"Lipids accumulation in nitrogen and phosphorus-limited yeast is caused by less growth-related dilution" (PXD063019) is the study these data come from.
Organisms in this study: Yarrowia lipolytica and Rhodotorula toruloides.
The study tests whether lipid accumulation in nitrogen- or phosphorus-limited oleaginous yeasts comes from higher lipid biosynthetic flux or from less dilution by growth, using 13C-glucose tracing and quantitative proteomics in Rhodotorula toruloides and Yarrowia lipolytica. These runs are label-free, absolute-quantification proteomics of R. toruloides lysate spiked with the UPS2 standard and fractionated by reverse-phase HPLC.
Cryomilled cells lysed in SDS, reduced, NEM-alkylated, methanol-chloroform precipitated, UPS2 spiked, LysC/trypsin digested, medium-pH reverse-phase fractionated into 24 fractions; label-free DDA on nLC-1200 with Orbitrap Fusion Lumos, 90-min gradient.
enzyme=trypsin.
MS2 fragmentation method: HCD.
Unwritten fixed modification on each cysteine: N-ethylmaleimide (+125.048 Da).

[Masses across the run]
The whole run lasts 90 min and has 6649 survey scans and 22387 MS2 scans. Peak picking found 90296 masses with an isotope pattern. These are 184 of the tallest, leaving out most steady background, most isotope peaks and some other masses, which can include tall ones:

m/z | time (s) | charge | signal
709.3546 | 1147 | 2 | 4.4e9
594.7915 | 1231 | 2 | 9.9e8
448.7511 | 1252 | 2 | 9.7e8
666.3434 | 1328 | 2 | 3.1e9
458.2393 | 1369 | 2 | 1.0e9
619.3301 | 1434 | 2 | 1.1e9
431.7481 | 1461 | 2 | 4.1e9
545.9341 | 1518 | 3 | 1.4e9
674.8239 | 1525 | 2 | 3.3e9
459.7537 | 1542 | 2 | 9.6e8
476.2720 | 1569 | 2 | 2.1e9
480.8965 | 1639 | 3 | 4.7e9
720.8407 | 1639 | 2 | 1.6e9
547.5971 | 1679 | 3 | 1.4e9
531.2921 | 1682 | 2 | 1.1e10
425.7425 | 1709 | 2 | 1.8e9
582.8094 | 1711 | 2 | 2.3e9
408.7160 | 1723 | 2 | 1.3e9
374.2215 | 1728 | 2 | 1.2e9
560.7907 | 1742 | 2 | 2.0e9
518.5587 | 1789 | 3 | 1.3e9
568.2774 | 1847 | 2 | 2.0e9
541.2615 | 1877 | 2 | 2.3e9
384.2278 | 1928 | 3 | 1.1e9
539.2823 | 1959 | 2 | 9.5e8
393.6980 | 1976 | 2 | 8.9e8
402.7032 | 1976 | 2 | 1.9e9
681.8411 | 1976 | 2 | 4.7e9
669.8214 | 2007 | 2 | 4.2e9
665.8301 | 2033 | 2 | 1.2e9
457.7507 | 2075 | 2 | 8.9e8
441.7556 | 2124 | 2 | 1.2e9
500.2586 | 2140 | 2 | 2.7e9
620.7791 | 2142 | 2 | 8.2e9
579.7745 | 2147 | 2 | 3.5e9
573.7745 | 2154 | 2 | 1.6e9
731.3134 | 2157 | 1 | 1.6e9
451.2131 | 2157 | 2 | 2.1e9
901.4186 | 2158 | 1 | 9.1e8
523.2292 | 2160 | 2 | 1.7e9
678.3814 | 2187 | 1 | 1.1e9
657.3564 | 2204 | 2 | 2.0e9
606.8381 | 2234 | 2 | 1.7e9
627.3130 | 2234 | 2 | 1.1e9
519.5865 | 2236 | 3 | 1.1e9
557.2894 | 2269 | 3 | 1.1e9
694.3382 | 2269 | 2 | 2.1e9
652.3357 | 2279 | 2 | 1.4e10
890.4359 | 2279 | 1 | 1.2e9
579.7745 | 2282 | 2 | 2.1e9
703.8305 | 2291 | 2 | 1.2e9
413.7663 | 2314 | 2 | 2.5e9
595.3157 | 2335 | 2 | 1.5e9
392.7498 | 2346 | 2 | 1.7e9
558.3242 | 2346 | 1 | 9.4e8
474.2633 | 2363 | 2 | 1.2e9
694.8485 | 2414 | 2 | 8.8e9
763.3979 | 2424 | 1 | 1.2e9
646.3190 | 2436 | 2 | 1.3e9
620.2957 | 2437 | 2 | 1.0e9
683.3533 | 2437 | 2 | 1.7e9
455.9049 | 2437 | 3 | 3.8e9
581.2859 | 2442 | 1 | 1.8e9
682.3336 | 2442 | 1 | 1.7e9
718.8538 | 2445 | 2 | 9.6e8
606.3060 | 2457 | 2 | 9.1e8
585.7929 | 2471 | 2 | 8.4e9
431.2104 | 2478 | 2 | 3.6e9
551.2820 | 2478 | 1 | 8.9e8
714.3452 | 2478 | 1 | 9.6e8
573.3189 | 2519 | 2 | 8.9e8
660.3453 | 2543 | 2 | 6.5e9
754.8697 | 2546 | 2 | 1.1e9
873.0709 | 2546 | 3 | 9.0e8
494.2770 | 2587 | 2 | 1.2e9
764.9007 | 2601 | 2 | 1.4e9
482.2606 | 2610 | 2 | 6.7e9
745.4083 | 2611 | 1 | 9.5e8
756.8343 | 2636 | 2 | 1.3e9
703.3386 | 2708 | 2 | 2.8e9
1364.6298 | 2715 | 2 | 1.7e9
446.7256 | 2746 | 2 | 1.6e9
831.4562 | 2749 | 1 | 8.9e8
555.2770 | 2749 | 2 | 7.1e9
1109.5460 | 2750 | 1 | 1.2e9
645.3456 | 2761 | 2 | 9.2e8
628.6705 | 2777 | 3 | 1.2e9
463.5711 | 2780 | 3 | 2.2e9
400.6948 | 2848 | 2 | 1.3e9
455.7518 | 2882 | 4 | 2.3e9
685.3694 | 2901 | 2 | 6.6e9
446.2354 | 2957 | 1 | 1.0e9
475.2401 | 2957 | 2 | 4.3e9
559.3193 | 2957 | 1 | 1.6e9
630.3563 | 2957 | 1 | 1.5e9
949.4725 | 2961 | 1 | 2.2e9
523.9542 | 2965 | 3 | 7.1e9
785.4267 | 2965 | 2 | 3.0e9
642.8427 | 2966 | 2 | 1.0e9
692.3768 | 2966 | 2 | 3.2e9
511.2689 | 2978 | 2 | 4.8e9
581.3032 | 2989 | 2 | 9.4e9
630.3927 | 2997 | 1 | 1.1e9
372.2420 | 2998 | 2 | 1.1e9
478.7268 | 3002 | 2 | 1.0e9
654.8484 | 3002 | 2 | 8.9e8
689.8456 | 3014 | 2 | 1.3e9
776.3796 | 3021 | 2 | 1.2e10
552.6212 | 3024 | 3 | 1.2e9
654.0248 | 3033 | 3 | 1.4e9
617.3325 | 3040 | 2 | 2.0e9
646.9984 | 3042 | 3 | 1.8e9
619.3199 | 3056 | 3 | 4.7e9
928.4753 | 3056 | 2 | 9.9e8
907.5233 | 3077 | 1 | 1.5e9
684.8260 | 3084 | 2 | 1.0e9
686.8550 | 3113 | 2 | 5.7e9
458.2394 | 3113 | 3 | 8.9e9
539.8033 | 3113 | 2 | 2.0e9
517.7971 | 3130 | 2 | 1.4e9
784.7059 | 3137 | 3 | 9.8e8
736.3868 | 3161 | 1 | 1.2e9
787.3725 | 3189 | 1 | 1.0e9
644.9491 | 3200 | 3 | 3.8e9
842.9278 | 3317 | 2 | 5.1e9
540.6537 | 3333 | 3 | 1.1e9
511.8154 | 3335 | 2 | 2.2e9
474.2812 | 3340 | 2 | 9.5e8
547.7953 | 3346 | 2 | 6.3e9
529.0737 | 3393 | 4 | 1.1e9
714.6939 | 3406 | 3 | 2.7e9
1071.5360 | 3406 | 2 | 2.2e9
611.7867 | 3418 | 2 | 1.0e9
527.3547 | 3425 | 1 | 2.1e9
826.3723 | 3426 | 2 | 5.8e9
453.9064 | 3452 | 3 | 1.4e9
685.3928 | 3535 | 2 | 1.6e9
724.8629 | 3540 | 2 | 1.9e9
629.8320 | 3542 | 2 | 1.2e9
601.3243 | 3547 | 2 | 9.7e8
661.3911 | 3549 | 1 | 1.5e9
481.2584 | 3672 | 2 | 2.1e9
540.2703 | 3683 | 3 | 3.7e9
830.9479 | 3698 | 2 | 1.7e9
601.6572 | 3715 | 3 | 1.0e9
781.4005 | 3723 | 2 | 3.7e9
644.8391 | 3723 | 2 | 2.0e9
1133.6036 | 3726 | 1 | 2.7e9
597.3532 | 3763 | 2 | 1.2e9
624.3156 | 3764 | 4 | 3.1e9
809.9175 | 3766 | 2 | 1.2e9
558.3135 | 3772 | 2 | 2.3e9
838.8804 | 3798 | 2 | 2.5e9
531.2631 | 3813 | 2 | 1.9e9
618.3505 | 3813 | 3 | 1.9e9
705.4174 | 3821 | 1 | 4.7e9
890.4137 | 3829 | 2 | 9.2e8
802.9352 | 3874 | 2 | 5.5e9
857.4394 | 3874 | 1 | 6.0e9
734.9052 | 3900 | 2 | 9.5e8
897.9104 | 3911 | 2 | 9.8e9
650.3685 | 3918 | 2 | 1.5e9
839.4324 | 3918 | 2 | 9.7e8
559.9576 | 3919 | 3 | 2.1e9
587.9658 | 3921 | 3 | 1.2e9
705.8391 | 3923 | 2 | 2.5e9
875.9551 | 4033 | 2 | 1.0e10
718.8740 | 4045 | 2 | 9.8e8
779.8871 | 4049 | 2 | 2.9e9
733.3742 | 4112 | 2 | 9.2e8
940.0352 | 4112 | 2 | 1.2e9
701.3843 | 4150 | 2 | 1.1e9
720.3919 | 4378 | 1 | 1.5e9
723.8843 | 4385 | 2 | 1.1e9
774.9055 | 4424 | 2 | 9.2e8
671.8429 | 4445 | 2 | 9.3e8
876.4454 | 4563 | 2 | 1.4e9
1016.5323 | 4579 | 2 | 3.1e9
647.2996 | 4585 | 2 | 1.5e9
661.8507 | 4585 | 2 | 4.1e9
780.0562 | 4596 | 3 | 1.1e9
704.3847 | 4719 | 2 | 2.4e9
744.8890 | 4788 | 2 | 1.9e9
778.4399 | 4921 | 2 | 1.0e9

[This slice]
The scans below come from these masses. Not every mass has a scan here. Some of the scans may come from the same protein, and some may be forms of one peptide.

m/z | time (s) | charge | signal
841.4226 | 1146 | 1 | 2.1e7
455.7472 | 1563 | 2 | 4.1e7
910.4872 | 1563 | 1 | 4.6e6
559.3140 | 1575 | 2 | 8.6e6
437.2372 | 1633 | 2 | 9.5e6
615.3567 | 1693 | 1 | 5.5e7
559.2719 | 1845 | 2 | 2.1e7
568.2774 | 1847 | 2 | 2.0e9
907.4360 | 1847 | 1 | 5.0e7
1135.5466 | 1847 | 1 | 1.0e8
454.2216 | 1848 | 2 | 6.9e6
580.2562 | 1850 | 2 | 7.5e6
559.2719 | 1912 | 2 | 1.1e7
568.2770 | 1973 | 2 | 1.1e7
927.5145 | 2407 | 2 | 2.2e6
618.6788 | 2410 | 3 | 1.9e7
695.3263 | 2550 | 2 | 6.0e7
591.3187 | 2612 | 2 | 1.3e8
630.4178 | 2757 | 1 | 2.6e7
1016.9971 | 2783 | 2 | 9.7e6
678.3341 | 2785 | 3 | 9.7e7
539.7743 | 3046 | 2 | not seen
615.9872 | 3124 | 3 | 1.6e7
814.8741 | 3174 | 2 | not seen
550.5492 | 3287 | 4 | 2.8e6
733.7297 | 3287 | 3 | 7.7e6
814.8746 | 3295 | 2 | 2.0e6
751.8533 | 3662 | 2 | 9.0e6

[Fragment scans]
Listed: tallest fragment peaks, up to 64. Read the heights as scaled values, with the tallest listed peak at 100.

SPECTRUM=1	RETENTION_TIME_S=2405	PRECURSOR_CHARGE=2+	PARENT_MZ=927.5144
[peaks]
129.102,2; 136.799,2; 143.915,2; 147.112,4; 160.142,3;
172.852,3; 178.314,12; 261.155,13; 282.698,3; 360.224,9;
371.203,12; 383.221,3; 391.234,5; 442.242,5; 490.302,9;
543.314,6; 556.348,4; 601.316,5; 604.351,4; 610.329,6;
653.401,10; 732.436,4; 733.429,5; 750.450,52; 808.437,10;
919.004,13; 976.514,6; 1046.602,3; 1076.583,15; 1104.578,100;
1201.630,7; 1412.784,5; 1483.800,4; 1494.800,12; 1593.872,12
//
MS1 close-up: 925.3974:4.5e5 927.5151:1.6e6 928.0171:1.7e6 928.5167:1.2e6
Matched peaks:
129.10	y1-H2O
147.11	y1
261.16	y2
360.22	y3
371.20	b3
391.23	int. PPPV
442.24	b4
490.30	int. PPPVV
556.35	y5
601.32	b12^2
610.33	b6
653.40	y6
733.43	y7-NH3
750.45	y7
808.44	b8
919.00	precursor-NH3^2
976.51	b10
1046.60	y10
1076.58	a11
1104.58	b11
1201.63	b12
1412.78	y14
1494.80	b15
1593.87	b16
Candidate peptides:
#1 RVDAPAPTPAQPPPVVNK (99%)

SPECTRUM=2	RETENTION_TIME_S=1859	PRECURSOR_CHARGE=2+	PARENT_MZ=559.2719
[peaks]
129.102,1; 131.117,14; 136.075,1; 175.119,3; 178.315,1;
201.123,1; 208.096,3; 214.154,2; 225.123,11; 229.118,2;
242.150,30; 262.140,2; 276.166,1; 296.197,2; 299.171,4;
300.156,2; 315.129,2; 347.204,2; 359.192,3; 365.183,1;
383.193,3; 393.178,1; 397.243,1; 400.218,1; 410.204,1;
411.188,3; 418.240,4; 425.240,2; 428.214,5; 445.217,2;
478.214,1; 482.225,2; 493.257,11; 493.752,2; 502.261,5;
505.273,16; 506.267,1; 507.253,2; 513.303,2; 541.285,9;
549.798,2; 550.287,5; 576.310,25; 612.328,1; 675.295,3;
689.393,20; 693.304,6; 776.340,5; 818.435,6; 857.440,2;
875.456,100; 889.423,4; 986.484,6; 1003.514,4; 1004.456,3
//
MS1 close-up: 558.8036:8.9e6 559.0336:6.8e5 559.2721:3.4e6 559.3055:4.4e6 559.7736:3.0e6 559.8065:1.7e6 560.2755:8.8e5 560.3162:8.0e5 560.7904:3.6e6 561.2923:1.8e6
Matched peaks:
129.10	y1-H2O
201.12	a2
229.12	b2
262.14	y2
397.24	a4
425.24	b4
445.22	y8^2
478.21	y4
675.30	y6-H2O
693.30	y6
776.34	y7
889.42	y8
1004.46	y9
Candidate peptides:
#1 LDIT(-18.01)SQTDDK (40%)

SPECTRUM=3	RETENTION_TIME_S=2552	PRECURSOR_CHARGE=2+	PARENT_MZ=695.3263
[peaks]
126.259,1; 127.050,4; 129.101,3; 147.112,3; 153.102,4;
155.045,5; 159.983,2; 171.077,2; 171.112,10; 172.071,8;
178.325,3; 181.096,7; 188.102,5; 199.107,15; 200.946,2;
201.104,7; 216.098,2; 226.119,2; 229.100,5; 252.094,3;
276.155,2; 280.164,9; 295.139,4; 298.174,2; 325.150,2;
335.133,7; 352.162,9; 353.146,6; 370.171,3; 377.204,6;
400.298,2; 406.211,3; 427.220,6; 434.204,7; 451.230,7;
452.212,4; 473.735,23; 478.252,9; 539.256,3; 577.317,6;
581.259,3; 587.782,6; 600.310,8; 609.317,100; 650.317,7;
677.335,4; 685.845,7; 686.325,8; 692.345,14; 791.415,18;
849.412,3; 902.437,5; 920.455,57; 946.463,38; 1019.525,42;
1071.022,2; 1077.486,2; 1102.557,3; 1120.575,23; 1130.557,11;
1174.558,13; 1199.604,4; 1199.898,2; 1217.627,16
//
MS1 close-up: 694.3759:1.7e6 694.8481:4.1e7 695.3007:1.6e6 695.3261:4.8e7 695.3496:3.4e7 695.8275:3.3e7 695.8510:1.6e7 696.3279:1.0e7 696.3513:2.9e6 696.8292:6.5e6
Matched peaks:
129.10	y1-H2O
147.11	y1
188.10	a2
216.10	b2
295.14	b3-H2O
473.74	y10^2
539.26	y11^2
587.78	y12^2
650.32	y6
686.33	precursor-H2O^2
849.41	y9
946.46	y10
1174.56	y12
Candidate peptides:
#1 NTPMPGAAPSGFDK (90%)
Probable co-eluting peptide: GNPTVEVDVTTEK (2+), giving b2 172.07, y2 276.16, b4 370.17, y3 377.20, y4 478.25, y5 577.32, y6 692.35, y7 791.42, y8 920.46, y9 1019.53, y10 1120.58, y11 1217.63

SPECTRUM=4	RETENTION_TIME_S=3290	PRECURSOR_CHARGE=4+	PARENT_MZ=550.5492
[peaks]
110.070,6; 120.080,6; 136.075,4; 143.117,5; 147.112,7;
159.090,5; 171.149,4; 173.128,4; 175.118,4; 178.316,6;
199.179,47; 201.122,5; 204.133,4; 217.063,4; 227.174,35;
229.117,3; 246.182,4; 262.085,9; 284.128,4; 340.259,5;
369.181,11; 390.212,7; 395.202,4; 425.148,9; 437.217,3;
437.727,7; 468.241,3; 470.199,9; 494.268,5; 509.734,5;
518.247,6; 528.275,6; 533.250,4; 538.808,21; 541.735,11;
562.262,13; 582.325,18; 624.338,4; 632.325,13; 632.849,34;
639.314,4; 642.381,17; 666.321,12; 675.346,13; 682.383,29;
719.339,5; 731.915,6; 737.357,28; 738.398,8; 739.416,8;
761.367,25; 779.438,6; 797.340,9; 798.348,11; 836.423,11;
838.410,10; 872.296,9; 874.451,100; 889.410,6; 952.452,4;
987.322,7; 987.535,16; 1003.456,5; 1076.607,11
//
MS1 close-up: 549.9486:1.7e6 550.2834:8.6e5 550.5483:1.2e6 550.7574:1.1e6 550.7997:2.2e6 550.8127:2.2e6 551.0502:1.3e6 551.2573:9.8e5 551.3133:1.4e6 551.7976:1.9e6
Matched peaks:
110.07	imm(H)
147.11	y1
284.13	b6^2
369.18	b8^2
470.20	b5
538.81	y10^2
582.33	y11^2
624.34	y12-NH3^2
632.85	y12^2
642.38	y6
666.32	b7
682.38	y13^2
719.34	b8-H2O
731.92	y14^2
737.36	b8
779.44	y7
836.42	b9
1076.61	y10
Candidate peptides:
#1 SHTSGPVAVVTSPSLHPPTLSK (99%)
Probable co-eluting peptide: M(+15.99)NYLGDWGK (2+), giving y2 204.13, b2 262.09, y3 390.21, b3 425.15, y5 562.26, y6 675.35, y7 838.41, y8 952.45

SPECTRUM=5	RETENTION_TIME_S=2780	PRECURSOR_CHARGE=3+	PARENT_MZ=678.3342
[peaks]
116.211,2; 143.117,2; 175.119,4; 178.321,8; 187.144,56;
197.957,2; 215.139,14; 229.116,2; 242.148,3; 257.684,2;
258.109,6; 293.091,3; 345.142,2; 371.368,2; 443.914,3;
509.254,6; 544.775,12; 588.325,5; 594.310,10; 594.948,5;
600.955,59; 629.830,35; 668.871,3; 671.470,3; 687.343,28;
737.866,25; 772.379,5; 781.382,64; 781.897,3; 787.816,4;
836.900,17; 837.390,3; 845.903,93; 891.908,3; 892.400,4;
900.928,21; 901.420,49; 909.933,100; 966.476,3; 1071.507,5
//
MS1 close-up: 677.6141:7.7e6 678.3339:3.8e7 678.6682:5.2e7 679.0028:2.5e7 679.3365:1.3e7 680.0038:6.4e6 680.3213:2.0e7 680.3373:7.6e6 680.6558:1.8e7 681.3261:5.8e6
Matched peaks:
175.12	y1
187.14	a2
215.14	b2
229.12	int. LD
242.15	int. LQ
258.11	int. QE
345.14	int. QES
509.25	y8^2
544.78	y9^2
588.33	y4
594.31	y10^2
629.83	y11^2
687.34	y12^2
737.87	y13^2
772.38	y14-H2O^2
781.38	y14^2
836.90	y15-H2O^2
837.39	y15-NH3^2
845.90	y15^2
900.93	y16-H2O^2
901.42	y16-NH3^2
909.93	y16^2
966.48	y17^2
Candidate peptides:
#1 TLQESTDAVANSLDEQRR (99%)

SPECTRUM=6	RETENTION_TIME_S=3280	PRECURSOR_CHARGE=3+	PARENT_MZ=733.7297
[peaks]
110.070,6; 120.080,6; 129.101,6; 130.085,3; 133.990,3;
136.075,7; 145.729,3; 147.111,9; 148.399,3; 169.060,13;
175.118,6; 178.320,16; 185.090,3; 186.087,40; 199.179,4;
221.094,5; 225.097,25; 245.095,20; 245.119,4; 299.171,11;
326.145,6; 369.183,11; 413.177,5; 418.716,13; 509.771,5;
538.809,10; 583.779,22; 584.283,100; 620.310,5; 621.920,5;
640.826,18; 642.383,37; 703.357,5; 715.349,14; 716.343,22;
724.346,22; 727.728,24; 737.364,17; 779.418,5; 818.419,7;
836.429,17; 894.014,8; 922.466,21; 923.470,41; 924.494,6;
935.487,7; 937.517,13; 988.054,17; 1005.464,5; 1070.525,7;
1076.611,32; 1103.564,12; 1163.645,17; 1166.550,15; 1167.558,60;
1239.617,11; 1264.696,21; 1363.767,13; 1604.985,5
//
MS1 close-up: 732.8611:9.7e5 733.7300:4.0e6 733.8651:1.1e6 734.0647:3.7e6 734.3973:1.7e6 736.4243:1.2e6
The same neutral mass as scan 4, at another charge and at about the same time. Recurring here: that scan's b8, b8^2, b9, y1, y6, y10 and y10^2.
Matched peaks:
110.07	imm(H)
129.10	y1-H2O
130.09	y1-NH3
147.11	y1
225.10	b2
326.15	b3
369.18	b8^2
413.18	b4
418.72	b9^2
509.77	b11-H2O^2
538.81	y10^2
642.38	y6
727.73	precursor-H2O^3
737.36	b8
779.42	b16^2
818.42	b9-H2O
836.43	b9
894.01	y18^2
935.49	b10
937.52	y19^2
988.05	y20^2
1076.61	y10
1163.65	y11
1264.70	y12
1363.77	y13
Candidate peptides:
#1 SHTSGPVAVVTSPSLHPPTLSK (90%)

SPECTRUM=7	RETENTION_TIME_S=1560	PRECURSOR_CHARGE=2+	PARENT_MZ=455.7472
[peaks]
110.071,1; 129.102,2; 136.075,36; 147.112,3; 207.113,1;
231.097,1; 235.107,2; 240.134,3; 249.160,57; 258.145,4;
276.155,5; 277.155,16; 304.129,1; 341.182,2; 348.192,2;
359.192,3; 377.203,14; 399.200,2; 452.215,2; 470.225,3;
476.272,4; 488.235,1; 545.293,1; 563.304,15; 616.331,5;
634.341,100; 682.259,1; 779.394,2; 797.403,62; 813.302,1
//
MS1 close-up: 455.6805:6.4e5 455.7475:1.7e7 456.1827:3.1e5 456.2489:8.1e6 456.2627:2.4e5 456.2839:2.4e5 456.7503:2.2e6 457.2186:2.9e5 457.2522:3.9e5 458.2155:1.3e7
Matched peaks:
129.10	y1-H2O
136.08	imm(Y)
147.11	y1
207.11	int. YA-CO
231.10	int. TE
235.11	int. YA
249.16	a2
258.15	y2-H2O
276.16	y2
277.16	b2
348.19	b3
359.19	y3-H2O
377.20	y3
476.27	y4
545.29	y5-H2O
563.30	y5
616.33	y6-H2O
634.34	y6
779.39	y7-H2O
797.40	y7
Candidate peptides:
#1 IYASVTEK (99%)

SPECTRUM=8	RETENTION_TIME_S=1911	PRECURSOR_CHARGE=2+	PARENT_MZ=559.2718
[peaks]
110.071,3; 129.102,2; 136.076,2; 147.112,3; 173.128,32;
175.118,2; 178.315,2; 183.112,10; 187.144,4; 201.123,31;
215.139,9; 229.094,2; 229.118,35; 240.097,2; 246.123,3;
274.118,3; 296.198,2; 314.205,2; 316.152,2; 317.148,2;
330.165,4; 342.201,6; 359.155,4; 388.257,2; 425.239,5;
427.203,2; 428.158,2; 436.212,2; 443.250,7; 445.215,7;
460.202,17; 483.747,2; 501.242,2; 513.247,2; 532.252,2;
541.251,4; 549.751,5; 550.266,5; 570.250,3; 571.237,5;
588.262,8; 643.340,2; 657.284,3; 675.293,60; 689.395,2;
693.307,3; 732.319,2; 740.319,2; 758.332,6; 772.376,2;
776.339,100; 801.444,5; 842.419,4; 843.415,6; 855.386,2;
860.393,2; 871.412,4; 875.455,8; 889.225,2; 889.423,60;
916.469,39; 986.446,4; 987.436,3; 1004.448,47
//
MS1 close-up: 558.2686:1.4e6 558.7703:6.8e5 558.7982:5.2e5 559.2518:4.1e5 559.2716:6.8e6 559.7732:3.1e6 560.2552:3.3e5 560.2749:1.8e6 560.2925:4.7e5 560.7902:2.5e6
Matched peaks:
129.10	y1-H2O
147.11	y1
187.14	int. IT-CO
201.12	a2
215.14	int. IT
229.12	b2
314.21	a3
330.17	int. DIT
342.20	b3
359.16	y3
425.24	b4-H2O
436.21	y8-H2O^2
443.25	b4
445.22	y8^2
460.20	y4
550.27	precursor-H2O^2
570.25	y5-H2O
571.24	y5-NH3
588.26	y5
657.28	y6-H2O
675.29	y6
758.33	y7-H2O
776.34	y7
871.41	y8-H2O
889.42	y8
986.45	y9-H2O
1004.45	y9
Candidate peptides:
#1 LDITSQTD(-18.01)DK (40%)
#2 LDITSQTDD(-18.01)K (40%)
#3 LDITSQT(-18.01)DDK (10%)
The fragments leave the site open.

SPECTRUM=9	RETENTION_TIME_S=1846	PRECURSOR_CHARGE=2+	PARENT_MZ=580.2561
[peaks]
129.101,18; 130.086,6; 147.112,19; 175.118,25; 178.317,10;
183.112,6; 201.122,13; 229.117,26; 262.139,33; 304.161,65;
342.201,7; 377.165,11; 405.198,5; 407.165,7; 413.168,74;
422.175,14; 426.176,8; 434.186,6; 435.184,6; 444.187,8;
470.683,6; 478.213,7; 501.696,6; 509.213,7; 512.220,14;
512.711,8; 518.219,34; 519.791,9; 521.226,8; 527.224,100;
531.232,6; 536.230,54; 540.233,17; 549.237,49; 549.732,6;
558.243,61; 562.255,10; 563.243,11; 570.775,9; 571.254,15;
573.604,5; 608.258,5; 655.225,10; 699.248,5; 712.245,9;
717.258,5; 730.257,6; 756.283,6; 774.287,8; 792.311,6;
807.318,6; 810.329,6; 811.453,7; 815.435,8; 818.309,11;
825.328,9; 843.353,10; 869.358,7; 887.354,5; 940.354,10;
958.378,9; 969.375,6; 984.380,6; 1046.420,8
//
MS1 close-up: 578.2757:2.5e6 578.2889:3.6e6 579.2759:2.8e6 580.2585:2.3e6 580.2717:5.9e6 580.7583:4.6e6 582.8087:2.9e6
Matched peaks: none
Candidate peptides: unassigned

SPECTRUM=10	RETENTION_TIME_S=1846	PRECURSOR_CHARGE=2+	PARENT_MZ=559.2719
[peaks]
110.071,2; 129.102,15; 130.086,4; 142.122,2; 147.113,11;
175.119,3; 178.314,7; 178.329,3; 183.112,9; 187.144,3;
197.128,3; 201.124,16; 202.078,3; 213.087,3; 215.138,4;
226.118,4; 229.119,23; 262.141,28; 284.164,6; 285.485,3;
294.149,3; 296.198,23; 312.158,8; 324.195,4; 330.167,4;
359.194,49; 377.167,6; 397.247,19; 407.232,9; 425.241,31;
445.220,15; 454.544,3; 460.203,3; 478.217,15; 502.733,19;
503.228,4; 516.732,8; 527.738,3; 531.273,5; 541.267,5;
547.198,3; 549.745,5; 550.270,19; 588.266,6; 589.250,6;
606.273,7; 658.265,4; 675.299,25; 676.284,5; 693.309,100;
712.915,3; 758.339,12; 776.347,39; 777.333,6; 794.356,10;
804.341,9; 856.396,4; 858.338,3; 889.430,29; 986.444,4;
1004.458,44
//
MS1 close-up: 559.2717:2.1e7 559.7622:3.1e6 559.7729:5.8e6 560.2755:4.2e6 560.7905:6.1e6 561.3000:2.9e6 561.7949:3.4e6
Matched peaks:
129.10	y1-H2O
130.09	y1-NH3
147.11	y1
197.13	int. IT(-18.01)
201.12	a2
229.12	b2
262.14	y2
284.16	int. IT(-18.01)S
312.16	int. DIT(-18.01)
324.20	b3-H2O
377.17	y3
397.25	a4
407.23	b4-H2O
425.24	b4
445.22	y8^2
460.20	y4-H2O
478.22	y4
502.73	y9^2
550.27	precursor-H2O^2
588.27	y5-H2O
589.25	y5-NH3
606.27	y5
675.30	y6-H2O
676.28	y6-NH3
693.31	y6
758.34	y7-H2O
776.35	y7
889.43	y8
986.44	y9-H2O
1004.46	y9
Candidate peptides:
#1 LDIT(-18.01)SQTDDK (85%)

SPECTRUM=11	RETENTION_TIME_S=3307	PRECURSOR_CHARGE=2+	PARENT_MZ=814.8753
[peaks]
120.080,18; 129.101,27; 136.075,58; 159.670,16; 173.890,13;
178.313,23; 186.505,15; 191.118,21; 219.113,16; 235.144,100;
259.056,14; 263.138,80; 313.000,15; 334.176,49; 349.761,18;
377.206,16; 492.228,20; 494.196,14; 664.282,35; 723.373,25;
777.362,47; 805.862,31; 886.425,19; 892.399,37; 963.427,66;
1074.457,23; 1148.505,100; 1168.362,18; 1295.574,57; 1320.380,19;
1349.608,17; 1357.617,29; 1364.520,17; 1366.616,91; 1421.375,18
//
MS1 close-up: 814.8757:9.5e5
Matched peaks:
120.08	imm(F)
129.10	y1-H2O
136.08	imm(Y)
191.12	int. AF-CO
219.11	int. AF
235.14	a2
263.14	b2
334.18	b3
377.21	y3
492.23	y4
664.28	y6
777.36	y7
805.86	precursor-H2O^2
892.40	y8
963.43	y9
1074.46	y10-NH3
1148.51	y11
1295.57	y12
1349.61	y13-NH3
1366.62	y13
Candidate peptides:
#1 YVAFGQADLGDDETK (99%)

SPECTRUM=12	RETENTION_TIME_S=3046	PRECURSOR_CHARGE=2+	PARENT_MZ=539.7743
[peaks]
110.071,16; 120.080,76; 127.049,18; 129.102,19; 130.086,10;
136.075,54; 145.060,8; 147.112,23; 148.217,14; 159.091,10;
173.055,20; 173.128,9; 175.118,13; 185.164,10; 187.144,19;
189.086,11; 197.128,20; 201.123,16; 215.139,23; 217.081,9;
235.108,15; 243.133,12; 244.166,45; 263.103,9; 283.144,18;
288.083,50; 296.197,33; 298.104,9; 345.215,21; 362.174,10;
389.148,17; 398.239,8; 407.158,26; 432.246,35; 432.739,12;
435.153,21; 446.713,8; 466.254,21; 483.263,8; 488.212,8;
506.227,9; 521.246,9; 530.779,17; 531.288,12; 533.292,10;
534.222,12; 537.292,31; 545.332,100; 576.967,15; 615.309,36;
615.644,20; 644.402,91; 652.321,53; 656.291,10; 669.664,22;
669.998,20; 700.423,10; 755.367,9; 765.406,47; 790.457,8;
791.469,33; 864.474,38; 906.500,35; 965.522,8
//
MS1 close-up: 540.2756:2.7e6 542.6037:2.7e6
Matched peaks:
120.08	imm(F)
129.10	y1-H2O
130.09	y1-NH3
145.06	a2
147.11	y1
173.06	b2
173.13	int. LS-CO
189.09	int. ST
201.12	int. LS
235.11	int. DF-CO
244.17	y2
263.10	int. DF
288.08	b3
345.22	y3
362.17	int. DFV
407.16	a4
432.25	y4
435.15	b4
506.23	a5
534.22	b5
545.33	y5
644.40	y6
791.47	y7
906.50	y8
Candidate peptides:
#1 GDDFVLSTPK (99%)

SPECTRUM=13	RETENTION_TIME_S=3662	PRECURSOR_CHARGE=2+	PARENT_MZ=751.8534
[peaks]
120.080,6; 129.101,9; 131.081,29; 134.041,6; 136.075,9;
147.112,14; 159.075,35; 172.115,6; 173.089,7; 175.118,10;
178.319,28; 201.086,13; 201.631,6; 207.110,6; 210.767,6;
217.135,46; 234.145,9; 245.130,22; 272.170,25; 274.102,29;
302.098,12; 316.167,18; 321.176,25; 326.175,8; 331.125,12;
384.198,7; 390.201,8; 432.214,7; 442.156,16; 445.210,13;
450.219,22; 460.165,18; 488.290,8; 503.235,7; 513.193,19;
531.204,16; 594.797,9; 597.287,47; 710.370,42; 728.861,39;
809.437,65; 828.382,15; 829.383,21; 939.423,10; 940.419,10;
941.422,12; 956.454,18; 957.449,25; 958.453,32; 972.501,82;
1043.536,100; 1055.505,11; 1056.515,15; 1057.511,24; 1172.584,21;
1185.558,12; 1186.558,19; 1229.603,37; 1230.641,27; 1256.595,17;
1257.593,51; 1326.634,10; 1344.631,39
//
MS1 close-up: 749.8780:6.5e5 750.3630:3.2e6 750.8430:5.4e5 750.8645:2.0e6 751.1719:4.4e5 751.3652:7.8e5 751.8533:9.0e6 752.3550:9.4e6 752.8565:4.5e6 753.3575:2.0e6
Matched peaks:
120.08	imm(F)
129.10	y1-H2O
131.08	a2
136.08	imm(Y)
147.11	y1
159.08	b2
201.09	int. EA
234.15	y2
274.10	b3
302.10	int. DGE
321.18	y3
331.13	b4
390.20	int. LFE
442.16	b5-H2O
450.22	y4
460.17	b5
513.19	b6-H2O
531.20	b6
597.29	y5
710.37	y6
809.44	y7
972.50	y8
1043.54	y9
1172.58	y10
1229.60	y11
1344.63	y12
Candidate peptides:
#1 SADGEAYVLFESSK (99%)

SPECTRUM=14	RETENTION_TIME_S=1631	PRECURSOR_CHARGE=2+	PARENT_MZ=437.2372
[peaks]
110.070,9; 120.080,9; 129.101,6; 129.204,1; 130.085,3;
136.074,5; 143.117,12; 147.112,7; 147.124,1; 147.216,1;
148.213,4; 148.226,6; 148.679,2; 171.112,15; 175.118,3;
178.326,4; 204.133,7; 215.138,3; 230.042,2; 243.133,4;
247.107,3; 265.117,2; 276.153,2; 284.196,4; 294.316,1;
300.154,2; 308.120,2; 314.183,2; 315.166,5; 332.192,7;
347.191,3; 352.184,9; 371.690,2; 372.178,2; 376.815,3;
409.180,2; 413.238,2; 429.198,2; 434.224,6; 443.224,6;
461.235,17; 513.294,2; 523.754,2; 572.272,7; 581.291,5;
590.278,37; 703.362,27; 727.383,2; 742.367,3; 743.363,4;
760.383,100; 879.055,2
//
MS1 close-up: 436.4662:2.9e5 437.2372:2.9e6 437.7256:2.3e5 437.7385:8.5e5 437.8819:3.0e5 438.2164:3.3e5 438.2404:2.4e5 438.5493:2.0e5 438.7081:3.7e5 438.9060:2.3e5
Matched peaks:
129.10	y1-H2O
130.09	y1-NH3
143.12	a2
147.11	y1
171.11	b2
204.13	y2
215.14	int. LE-CO
243.13	int. LE
284.20	b3
300.15	int. GLE
314.18	y3-H2O
315.17	y3-NH3
332.19	y3
352.18	y6^2
371.69	y7-H2O^2
372.18	y7-NH3^2
413.24	b4
429.20	int. GLEE
443.22	y4-H2O
461.24	y4
572.27	y5-H2O
590.28	y5
703.36	y6
742.37	y7-H2O
743.36	y7-NH3
760.38	y7
Candidate peptides:
#1 LGLEEQGK (99%)

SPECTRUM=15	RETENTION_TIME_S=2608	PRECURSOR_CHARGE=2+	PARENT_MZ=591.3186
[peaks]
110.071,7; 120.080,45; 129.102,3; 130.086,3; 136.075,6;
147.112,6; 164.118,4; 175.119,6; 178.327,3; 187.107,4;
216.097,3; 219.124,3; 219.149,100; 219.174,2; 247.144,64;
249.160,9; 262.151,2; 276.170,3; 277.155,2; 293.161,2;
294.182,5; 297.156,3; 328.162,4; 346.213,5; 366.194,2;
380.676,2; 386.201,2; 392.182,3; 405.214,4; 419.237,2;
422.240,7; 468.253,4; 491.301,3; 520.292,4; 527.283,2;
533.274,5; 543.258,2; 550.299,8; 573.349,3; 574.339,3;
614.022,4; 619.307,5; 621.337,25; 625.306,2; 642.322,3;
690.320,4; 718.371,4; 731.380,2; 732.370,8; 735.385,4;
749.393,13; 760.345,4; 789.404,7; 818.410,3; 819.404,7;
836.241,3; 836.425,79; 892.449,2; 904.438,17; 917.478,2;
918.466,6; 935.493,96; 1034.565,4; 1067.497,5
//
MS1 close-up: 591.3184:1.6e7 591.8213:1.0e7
Matched peaks:
120.08	imm(F)
129.10	y1-H2O
130.09	y1-NH3
147.11	y1
187.11	int. VS
216.10	int. SQ
219.15	a2
247.14	b2
276.17	y2-H2O
277.16	y2-NH3
294.18	y2
328.16	int. QAQ
346.21	b3
386.20	int. VSQA
405.21	y3-NH3
422.24	y3
468.25	y8^2
533.27	y4-NH3
550.30	y4
621.34	y5
732.37	y6-NH3
749.39	y6
818.41	y7-H2O
819.40	y7-NH3
836.43	y7
917.48	y8-H2O
918.47	y8-NH3
935.49	y8
1034.57	y9
Candidate peptides:
#1 FVVSQAQQFK (99%)

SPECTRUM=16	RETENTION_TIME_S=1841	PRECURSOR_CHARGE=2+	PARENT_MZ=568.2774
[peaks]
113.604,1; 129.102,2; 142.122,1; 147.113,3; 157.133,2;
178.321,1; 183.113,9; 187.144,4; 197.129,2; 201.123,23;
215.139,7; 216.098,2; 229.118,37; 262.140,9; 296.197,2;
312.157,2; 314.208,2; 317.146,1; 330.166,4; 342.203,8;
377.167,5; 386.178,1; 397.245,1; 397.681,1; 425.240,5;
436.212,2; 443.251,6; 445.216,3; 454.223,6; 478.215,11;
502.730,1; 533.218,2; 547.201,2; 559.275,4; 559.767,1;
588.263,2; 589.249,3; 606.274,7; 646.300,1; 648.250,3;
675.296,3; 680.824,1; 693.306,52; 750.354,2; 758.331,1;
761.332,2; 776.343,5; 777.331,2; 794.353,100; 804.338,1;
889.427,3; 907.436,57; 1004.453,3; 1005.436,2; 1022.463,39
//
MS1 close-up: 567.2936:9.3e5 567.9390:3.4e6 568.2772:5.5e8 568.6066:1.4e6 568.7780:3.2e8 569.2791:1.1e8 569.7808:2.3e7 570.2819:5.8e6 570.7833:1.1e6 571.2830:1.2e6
Compared with scan 10, the neutral mass is about 18.01 Da heavier. The peaks in common include scan 10's b2, y1, y2, y3, y4, y5 and y6. Moved by the same mass, divided by the ion's charge: scan 10's b4 to 443.25, y7 to 794.35, y8 to 907.44, y8^2 to 454.22, y9 to 1022.46.
Matched peaks:
129.10	y1-H2O
147.11	y1
187.14	int. IT-CO
197.13	int. IT-H2O
201.12	a2
215.14	int. IT
216.10	int. SQ
229.12	b2
262.14	y2
312.16	int. DIT-H2O
314.21	a3
317.15	int. TSQ
330.17	int. DIT
342.20	b3
377.17	y3
397.68	y7^2
425.24	b4-H2O
443.25	b4
445.22	y8-H2O^2
454.22	y8^2
478.22	y4
502.73	y9-H2O^2
559.28	precursor-H2O^2
559.77	precursor-NH3^2
588.26	y5-H2O
589.25	y5-NH3
606.27	y5
675.30	y6-H2O
693.31	y6
776.34	y7-H2O
777.33	y7-NH3
794.35	y7
889.43	y8-H2O
907.44	y8
1004.45	y9-H2O
1005.44	y9-NH3
1022.46	y9
Candidate peptides:
#1 LDITSQTDDK (99%)

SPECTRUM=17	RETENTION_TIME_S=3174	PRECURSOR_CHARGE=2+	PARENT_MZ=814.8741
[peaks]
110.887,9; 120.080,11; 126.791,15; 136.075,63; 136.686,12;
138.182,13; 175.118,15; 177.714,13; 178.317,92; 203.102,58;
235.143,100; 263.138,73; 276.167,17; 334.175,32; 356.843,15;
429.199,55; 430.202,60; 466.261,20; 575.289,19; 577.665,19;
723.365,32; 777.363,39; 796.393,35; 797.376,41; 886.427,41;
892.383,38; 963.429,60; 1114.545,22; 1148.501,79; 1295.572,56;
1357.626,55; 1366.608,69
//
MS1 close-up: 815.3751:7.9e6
The same precursor as scan 11, but 2 min earlier. Shared peaks include scan 11's b2, b3, y7, y8, y9, y11, y12 and y13.
Matched peaks:
120.08	imm(F)
136.08	imm(Y)
235.14	a2
263.14	b2
334.18	b3
777.36	y7
892.38	y8
963.43	y9
1148.50	y11
1295.57	y12
1366.61	y13
Candidate peptides:
#1 YVAFGQADLGDDETK (90%)
Probable co-eluting peptide: ASIGGEDLYGQVEYK (2+), giving y6 723.37, y7 886.43, y9 1114.55, y12 1357.63

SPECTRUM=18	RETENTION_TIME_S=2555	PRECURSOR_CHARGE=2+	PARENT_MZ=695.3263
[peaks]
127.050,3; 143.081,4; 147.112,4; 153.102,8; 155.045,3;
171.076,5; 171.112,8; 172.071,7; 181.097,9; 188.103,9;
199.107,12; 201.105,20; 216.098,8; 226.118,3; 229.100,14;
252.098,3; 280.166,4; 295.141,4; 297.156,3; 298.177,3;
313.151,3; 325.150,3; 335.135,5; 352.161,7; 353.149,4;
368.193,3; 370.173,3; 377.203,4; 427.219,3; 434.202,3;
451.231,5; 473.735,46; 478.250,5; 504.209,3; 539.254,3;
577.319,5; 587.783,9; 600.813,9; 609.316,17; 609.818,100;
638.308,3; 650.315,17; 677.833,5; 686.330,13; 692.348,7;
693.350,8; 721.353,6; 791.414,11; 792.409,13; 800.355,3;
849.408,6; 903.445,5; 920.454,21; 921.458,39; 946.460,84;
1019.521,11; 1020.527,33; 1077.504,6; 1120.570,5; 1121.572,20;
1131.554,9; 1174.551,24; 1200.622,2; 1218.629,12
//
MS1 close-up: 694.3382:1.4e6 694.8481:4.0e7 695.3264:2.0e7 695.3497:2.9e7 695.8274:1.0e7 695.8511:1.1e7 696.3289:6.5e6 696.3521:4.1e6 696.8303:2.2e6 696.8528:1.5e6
Same precursor as scan 3 and at about the same time. The peaks in common include that scan's y1, y6, y9, y10, y10^2, y11^2, y12 and y12^2.
Matched peaks:
147.11	y1
188.10	a2
216.10	b2
226.12	int. PGA
295.14	b3-H2O
297.16	int. PGAA
313.15	b3
473.74	y10^2
504.21	int. PSGFD
539.25	y11^2
587.78	y12^2
638.31	y13^2
650.32	y6
686.33	precursor-H2O^2
721.35	y7
849.41	y9
946.46	y10
1077.50	y11
1174.55	y12
Candidate peptides:
#1 NTPMPGAAPSGFDK (99%)
Probable co-eluting peptide: GNPTVEVDVTTEK (2+), giving b2 172.07, b4 370.17, y3 377.20, y4 478.25, y5 577.32, y6 692.35, y7 791.41, y8 920.45, y9 1019.52, y10 1120.57

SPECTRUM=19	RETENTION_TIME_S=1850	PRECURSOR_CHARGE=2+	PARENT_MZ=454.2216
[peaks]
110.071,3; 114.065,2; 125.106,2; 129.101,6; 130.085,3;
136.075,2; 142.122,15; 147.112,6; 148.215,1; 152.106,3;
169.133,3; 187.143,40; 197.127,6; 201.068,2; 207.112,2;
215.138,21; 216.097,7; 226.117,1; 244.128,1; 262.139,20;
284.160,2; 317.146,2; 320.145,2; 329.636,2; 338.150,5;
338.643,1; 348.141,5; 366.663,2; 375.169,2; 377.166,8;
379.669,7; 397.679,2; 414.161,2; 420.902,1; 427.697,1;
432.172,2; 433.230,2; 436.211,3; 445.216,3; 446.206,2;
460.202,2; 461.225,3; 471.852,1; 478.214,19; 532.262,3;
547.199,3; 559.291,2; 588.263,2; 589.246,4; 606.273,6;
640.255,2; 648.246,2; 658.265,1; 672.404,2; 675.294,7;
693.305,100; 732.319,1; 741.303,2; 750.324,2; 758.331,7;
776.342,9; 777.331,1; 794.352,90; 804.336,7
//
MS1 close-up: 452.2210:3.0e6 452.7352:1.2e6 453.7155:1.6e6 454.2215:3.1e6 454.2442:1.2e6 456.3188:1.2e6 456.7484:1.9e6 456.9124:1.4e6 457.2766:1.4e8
Relative to scan 16, the neutral mass is about 228.11 Da lighter. The two peak together, so the shorter may have broken off the longer in the ion source. Recurring here: that scan's y1, y2, y3, y4, y5, y6, y7 and y7^2. Moved by the same mass: that scan's b4 to 215.14 (b2 here).
Matched peaks:
129.10	y1-H2O
130.09	y1-NH3
147.11	y1
187.14	a2
197.13	b2-H2O
215.14	b2
216.10	int. SQ
244.13	y2-H2O
262.14	y2
284.16	b3-H2O
317.15	int. TSQ
338.15	y6-H2O^2
338.64	y6-NH3^2
377.17	y3
397.68	y7^2
432.17	int. SQTD
445.22	precursor-H2O^2
460.20	y4-H2O
478.21	y4
588.26	y5-H2O
589.25	y5-NH3
606.27	y5
675.29	y6-H2O
693.31	y6
776.34	y7-H2O
777.33	y7-NH3
794.35	y7
Candidate peptides:
#1 ITSQTDDK (99%)

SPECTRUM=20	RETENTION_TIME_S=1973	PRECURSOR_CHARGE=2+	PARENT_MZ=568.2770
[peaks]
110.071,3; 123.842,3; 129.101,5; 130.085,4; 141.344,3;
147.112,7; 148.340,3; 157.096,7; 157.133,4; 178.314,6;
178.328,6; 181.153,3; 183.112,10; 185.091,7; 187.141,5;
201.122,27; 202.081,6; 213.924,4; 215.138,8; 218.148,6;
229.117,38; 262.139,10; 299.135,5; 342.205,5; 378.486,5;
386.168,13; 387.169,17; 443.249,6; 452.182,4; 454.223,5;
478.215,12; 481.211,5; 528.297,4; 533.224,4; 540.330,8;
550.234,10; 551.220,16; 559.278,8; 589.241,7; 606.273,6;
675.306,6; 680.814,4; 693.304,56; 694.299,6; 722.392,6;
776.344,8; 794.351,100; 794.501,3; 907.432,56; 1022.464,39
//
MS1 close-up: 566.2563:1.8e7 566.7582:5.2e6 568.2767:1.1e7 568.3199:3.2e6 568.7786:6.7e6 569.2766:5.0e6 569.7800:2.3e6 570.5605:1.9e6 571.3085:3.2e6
Same precursor as scan 16, but 2 min later. Shared peaks include that scan's y2, y4, y5, y6, y7, y8, y8^2 and y9.
Matched peaks:
129.10	y1-H2O
130.09	y1-NH3
147.11	y1
201.12	a2
215.14	int. IT
229.12	b2
262.14	y2
342.21	b3
443.25	b4
454.22	y8^2
478.22	y4
559.28	precursor-H2O^2
589.24	y5-NH3
606.27	y5
693.30	y6
776.34	y7-H2O
794.35	y7
907.43	y8
1022.46	y9
Candidate peptides:
#1 LDITSQTDDK (99%)

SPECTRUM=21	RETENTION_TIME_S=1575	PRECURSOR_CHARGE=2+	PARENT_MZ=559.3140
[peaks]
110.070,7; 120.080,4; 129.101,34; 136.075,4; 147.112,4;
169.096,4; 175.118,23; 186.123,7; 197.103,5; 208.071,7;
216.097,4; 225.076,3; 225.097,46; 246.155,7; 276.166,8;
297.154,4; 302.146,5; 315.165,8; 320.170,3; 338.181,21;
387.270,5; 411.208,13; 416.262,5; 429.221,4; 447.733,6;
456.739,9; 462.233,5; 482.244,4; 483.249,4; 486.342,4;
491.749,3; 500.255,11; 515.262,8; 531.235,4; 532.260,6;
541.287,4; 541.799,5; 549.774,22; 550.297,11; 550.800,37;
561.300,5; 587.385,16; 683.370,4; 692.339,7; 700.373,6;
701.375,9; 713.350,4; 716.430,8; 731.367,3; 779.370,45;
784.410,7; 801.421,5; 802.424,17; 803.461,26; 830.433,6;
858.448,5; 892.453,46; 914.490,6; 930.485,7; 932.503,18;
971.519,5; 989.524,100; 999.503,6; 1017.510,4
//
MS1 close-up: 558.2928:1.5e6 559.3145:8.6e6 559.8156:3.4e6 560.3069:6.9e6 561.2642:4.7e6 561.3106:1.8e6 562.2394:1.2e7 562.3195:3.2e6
Matched peaks:
169.10	b2-NH3
175.12	y1
186.12	b2
297.15	b3-H2O
315.17	b3
387.27	y3
486.34	y4
531.24	b5
550.80	precursor-NH3^2
587.39	y5
713.35	b7-H2O
716.43	y6
802.42	a8
803.46	y7
830.43	b8
914.49	y8-H2O
932.50	y8
971.52	y9-H2O
989.52	y9
Candidate peptides:
#1 KGESETVVLR (99%)

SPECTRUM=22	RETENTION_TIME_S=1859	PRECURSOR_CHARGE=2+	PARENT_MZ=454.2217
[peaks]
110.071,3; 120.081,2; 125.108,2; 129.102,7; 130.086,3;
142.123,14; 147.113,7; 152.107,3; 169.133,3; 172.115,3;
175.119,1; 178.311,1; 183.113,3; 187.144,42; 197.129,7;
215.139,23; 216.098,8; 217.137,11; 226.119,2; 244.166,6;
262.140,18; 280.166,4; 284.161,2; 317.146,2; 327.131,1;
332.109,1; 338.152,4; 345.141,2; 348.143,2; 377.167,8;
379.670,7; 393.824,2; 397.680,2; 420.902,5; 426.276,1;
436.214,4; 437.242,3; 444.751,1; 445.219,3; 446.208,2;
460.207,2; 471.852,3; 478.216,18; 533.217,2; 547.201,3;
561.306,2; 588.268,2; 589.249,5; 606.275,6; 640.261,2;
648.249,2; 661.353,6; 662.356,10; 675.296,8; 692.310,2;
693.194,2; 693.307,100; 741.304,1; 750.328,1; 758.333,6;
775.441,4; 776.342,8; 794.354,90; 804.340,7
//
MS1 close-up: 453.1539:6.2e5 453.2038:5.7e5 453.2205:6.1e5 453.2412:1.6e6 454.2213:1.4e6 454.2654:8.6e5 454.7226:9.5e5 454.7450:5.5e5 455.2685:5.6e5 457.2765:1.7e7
The same precursor as scan 19 and at about the same time. Recurring here: scan 19's y1, y2, y3, y4, y5, y6, y7 and y7^2.
Matched peaks:
129.10	y1-H2O
130.09	y1-NH3
147.11	y1
187.14	a2
197.13	b2-H2O
215.14	b2
216.10	int. SQ
262.14	y2
284.16	b3-H2O
317.15	int. TSQ
327.13	int. QTD-H2O
332.11	int. TDD
338.15	y6-H2O^2
345.14	int. QTD
377.17	y3
397.68	y7^2
445.22	precursor-H2O^2
460.21	y4-H2O
478.22	y4
588.27	y5-H2O
589.25	y5-NH3
606.28	y5
675.30	y6-H2O
693.31	y6
776.34	y7-H2O
794.35	y7
Candidate peptides:
#1 ITSQTDDK (99%)

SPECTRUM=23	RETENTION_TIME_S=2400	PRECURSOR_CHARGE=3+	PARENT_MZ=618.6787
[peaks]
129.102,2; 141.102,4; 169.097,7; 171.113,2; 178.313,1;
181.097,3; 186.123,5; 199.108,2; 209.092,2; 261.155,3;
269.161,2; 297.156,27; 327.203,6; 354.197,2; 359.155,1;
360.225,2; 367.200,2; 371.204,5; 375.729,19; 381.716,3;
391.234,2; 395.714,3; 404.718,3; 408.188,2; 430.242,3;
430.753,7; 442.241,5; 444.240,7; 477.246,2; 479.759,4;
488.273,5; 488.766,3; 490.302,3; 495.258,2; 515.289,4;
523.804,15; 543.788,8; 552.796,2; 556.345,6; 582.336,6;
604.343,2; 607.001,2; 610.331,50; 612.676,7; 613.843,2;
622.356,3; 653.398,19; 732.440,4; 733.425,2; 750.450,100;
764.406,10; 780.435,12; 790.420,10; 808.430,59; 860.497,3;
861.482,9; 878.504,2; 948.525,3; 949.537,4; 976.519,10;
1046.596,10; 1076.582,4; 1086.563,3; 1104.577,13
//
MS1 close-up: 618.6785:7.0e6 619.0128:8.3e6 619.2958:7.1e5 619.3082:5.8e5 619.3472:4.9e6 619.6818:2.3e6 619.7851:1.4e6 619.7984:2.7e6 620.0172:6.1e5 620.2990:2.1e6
Same neutral mass as scan 1, in a different charge state and at about the same time. Recurring here: scan 1's b10, b11, y2, y3, y5, y6, y7 and y10.
Matched peaks:
129.10	y1-H2O
141.10	int. AP-CO
169.10	int. AP
171.11	int. PT-CO
181.10	int. PT-H2O
199.11	int. PT
261.16	y2
297.16	b6-NH3^2
327.20	y6^2
354.20	b7^2
360.23	y3
367.20	int. PAPT
371.20	b3
375.73	y7^2
391.23	int. PPPV
395.71	b8-H2O^2
404.72	b8^2
442.24	b4
444.24	b9-H2O^2
479.76	b10-H2O^2
488.77	b10^2
490.30	int. PPPVV
495.26	int. PTPAQ
515.29	y10-NH3^2
523.80	y10^2
543.79	b11-H2O^2
552.80	b11^2
556.35	y5
582.34	a6
604.34	int. PPPVVN
610.33	b6
612.68	precursor-H2O^3
613.84	y12-H2O^2
653.40	y6
733.43	y7-NH3
750.45	y7
780.44	a8
790.42	b8-H2O
808.43	b8
861.48	y8-NH3
878.50	y8
948.53	a10
949.54	y9
976.52	b10
1046.60	y10
1076.58	a11
1086.56	b11-H2O
1104.58	b11
Candidate peptides:
#1 RVDAPAPTPAQPPPVVNK (99%)

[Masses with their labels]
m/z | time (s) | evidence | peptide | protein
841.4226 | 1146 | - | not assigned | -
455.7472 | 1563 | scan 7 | IYASVTEK | Alpha-mannosidase (A0A0K3CRH4)
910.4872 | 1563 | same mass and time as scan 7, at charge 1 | IYASVTEK | Alpha-mannosidase (A0A0K3CRH4)
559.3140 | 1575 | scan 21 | KGESETVVLR | Alpha-mannosidase (A0A0K3CRH4)
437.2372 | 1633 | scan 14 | LGLEEQGK | Peroxisomal membrane protein PEX14 (A0A0K3CLI4)
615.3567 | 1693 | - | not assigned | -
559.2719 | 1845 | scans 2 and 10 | LDIT(-18.01)SQTDDK | Uncharacterized protein (A0A0K3CIT7)
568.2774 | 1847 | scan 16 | LDITSQTDDK | Uncharacterized protein (A0A0K3CIT7)
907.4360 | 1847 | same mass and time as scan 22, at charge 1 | ITSQTDDK | Uncharacterized protein (A0A0K3CIT7)
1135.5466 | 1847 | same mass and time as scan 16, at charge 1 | LDITSQTDDK | Uncharacterized protein (A0A0K3CIT7)
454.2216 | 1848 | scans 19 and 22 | ITSQTDDK | Uncharacterized protein (A0A0K3CIT7)
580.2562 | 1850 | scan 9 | not assigned | -
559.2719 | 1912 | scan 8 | LDITSQTD(-18.01)DK (site uncertain) | Uncharacterized protein (A0A0K3CIT7)
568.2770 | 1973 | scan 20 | LDITSQTDDK | Uncharacterized protein (A0A0K3CIT7)
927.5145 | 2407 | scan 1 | RVDAPAPTPAQPPPVVNK | Peroxisomal membrane protein PEX14 (A0A0K3CLI4)
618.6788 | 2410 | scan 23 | RVDAPAPTPAQPPPVVNK | Peroxisomal membrane protein PEX14 (A0A0K3CLI4)
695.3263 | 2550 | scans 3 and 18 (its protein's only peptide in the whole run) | NTPMPGAAPSGFDK | FGENESH: predicted gene_3.546 protein (A0A0K3C905) (rests on one peptide)
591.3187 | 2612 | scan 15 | FVVSQAQQFK | Alpha-mannosidase (A0A0K3CRH4)
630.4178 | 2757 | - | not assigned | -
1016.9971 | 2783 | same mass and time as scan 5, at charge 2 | TLQESTDAVANSLDEQRR | Peroxisomal membrane protein PEX14 (A0A0K3CLI4)
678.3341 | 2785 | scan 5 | TLQESTDAVANSLDEQRR | Peroxisomal membrane protein PEX14 (A0A0K3CLI4)
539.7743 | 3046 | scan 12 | GDDFVLSTPK | Alpha-mannosidase (A0A0K3CRH4)
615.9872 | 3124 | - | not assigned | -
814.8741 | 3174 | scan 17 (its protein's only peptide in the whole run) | YVAFGQADLGDDETK | peptidylprolyl isomerase (A0A2T0A5A3) (rests on one peptide)
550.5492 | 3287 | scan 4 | SHTSGPVAVVTSPSLHPPTLSK | Peroxisomal membrane protein PEX14 (A0A0K3CLI4)
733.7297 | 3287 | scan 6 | SHTSGPVAVVTSPSLHPPTLSK | Peroxisomal membrane protein PEX14 (A0A0K3CLI4)
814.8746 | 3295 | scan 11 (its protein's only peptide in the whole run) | YVAFGQADLGDDETK | peptidylprolyl isomerase (A0A2T0A5A3) (rests on one peptide)
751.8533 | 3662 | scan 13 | SADGEAYVLFESSK | Alpha-mannosidase (A0A0K3CRH4)

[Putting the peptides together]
- Scans 1, 4, 5, 6, 14 and 23: 4 peptides of Peroxisomal membrane protein PEX14 (FGENESH: predicted gene_13.215, A0A0K3CLI4). These scans cover residues 167-188, 281-288, 473-490 and 1514-1531 of its 1726 residues.
- Scans 7, 12, 13, 15 and 21: 5 peptides of Alpha-mannosidase (FGENESH: predicted gene_17.6, A0A0K3CRH4). These scans cover residues 332-341, 650-657, 723-736, 766-775 and 1065-1074 of its 1145 residues.
- Scans 8, 10, 16, 19, 20 and 22: 2 peptides of Uncharacterized protein (FGENESH: predicted gene_10.277, A0A0K3CIT7). These scans cover residues 62-71 of its 94 residues. Scan 2 may belong here too.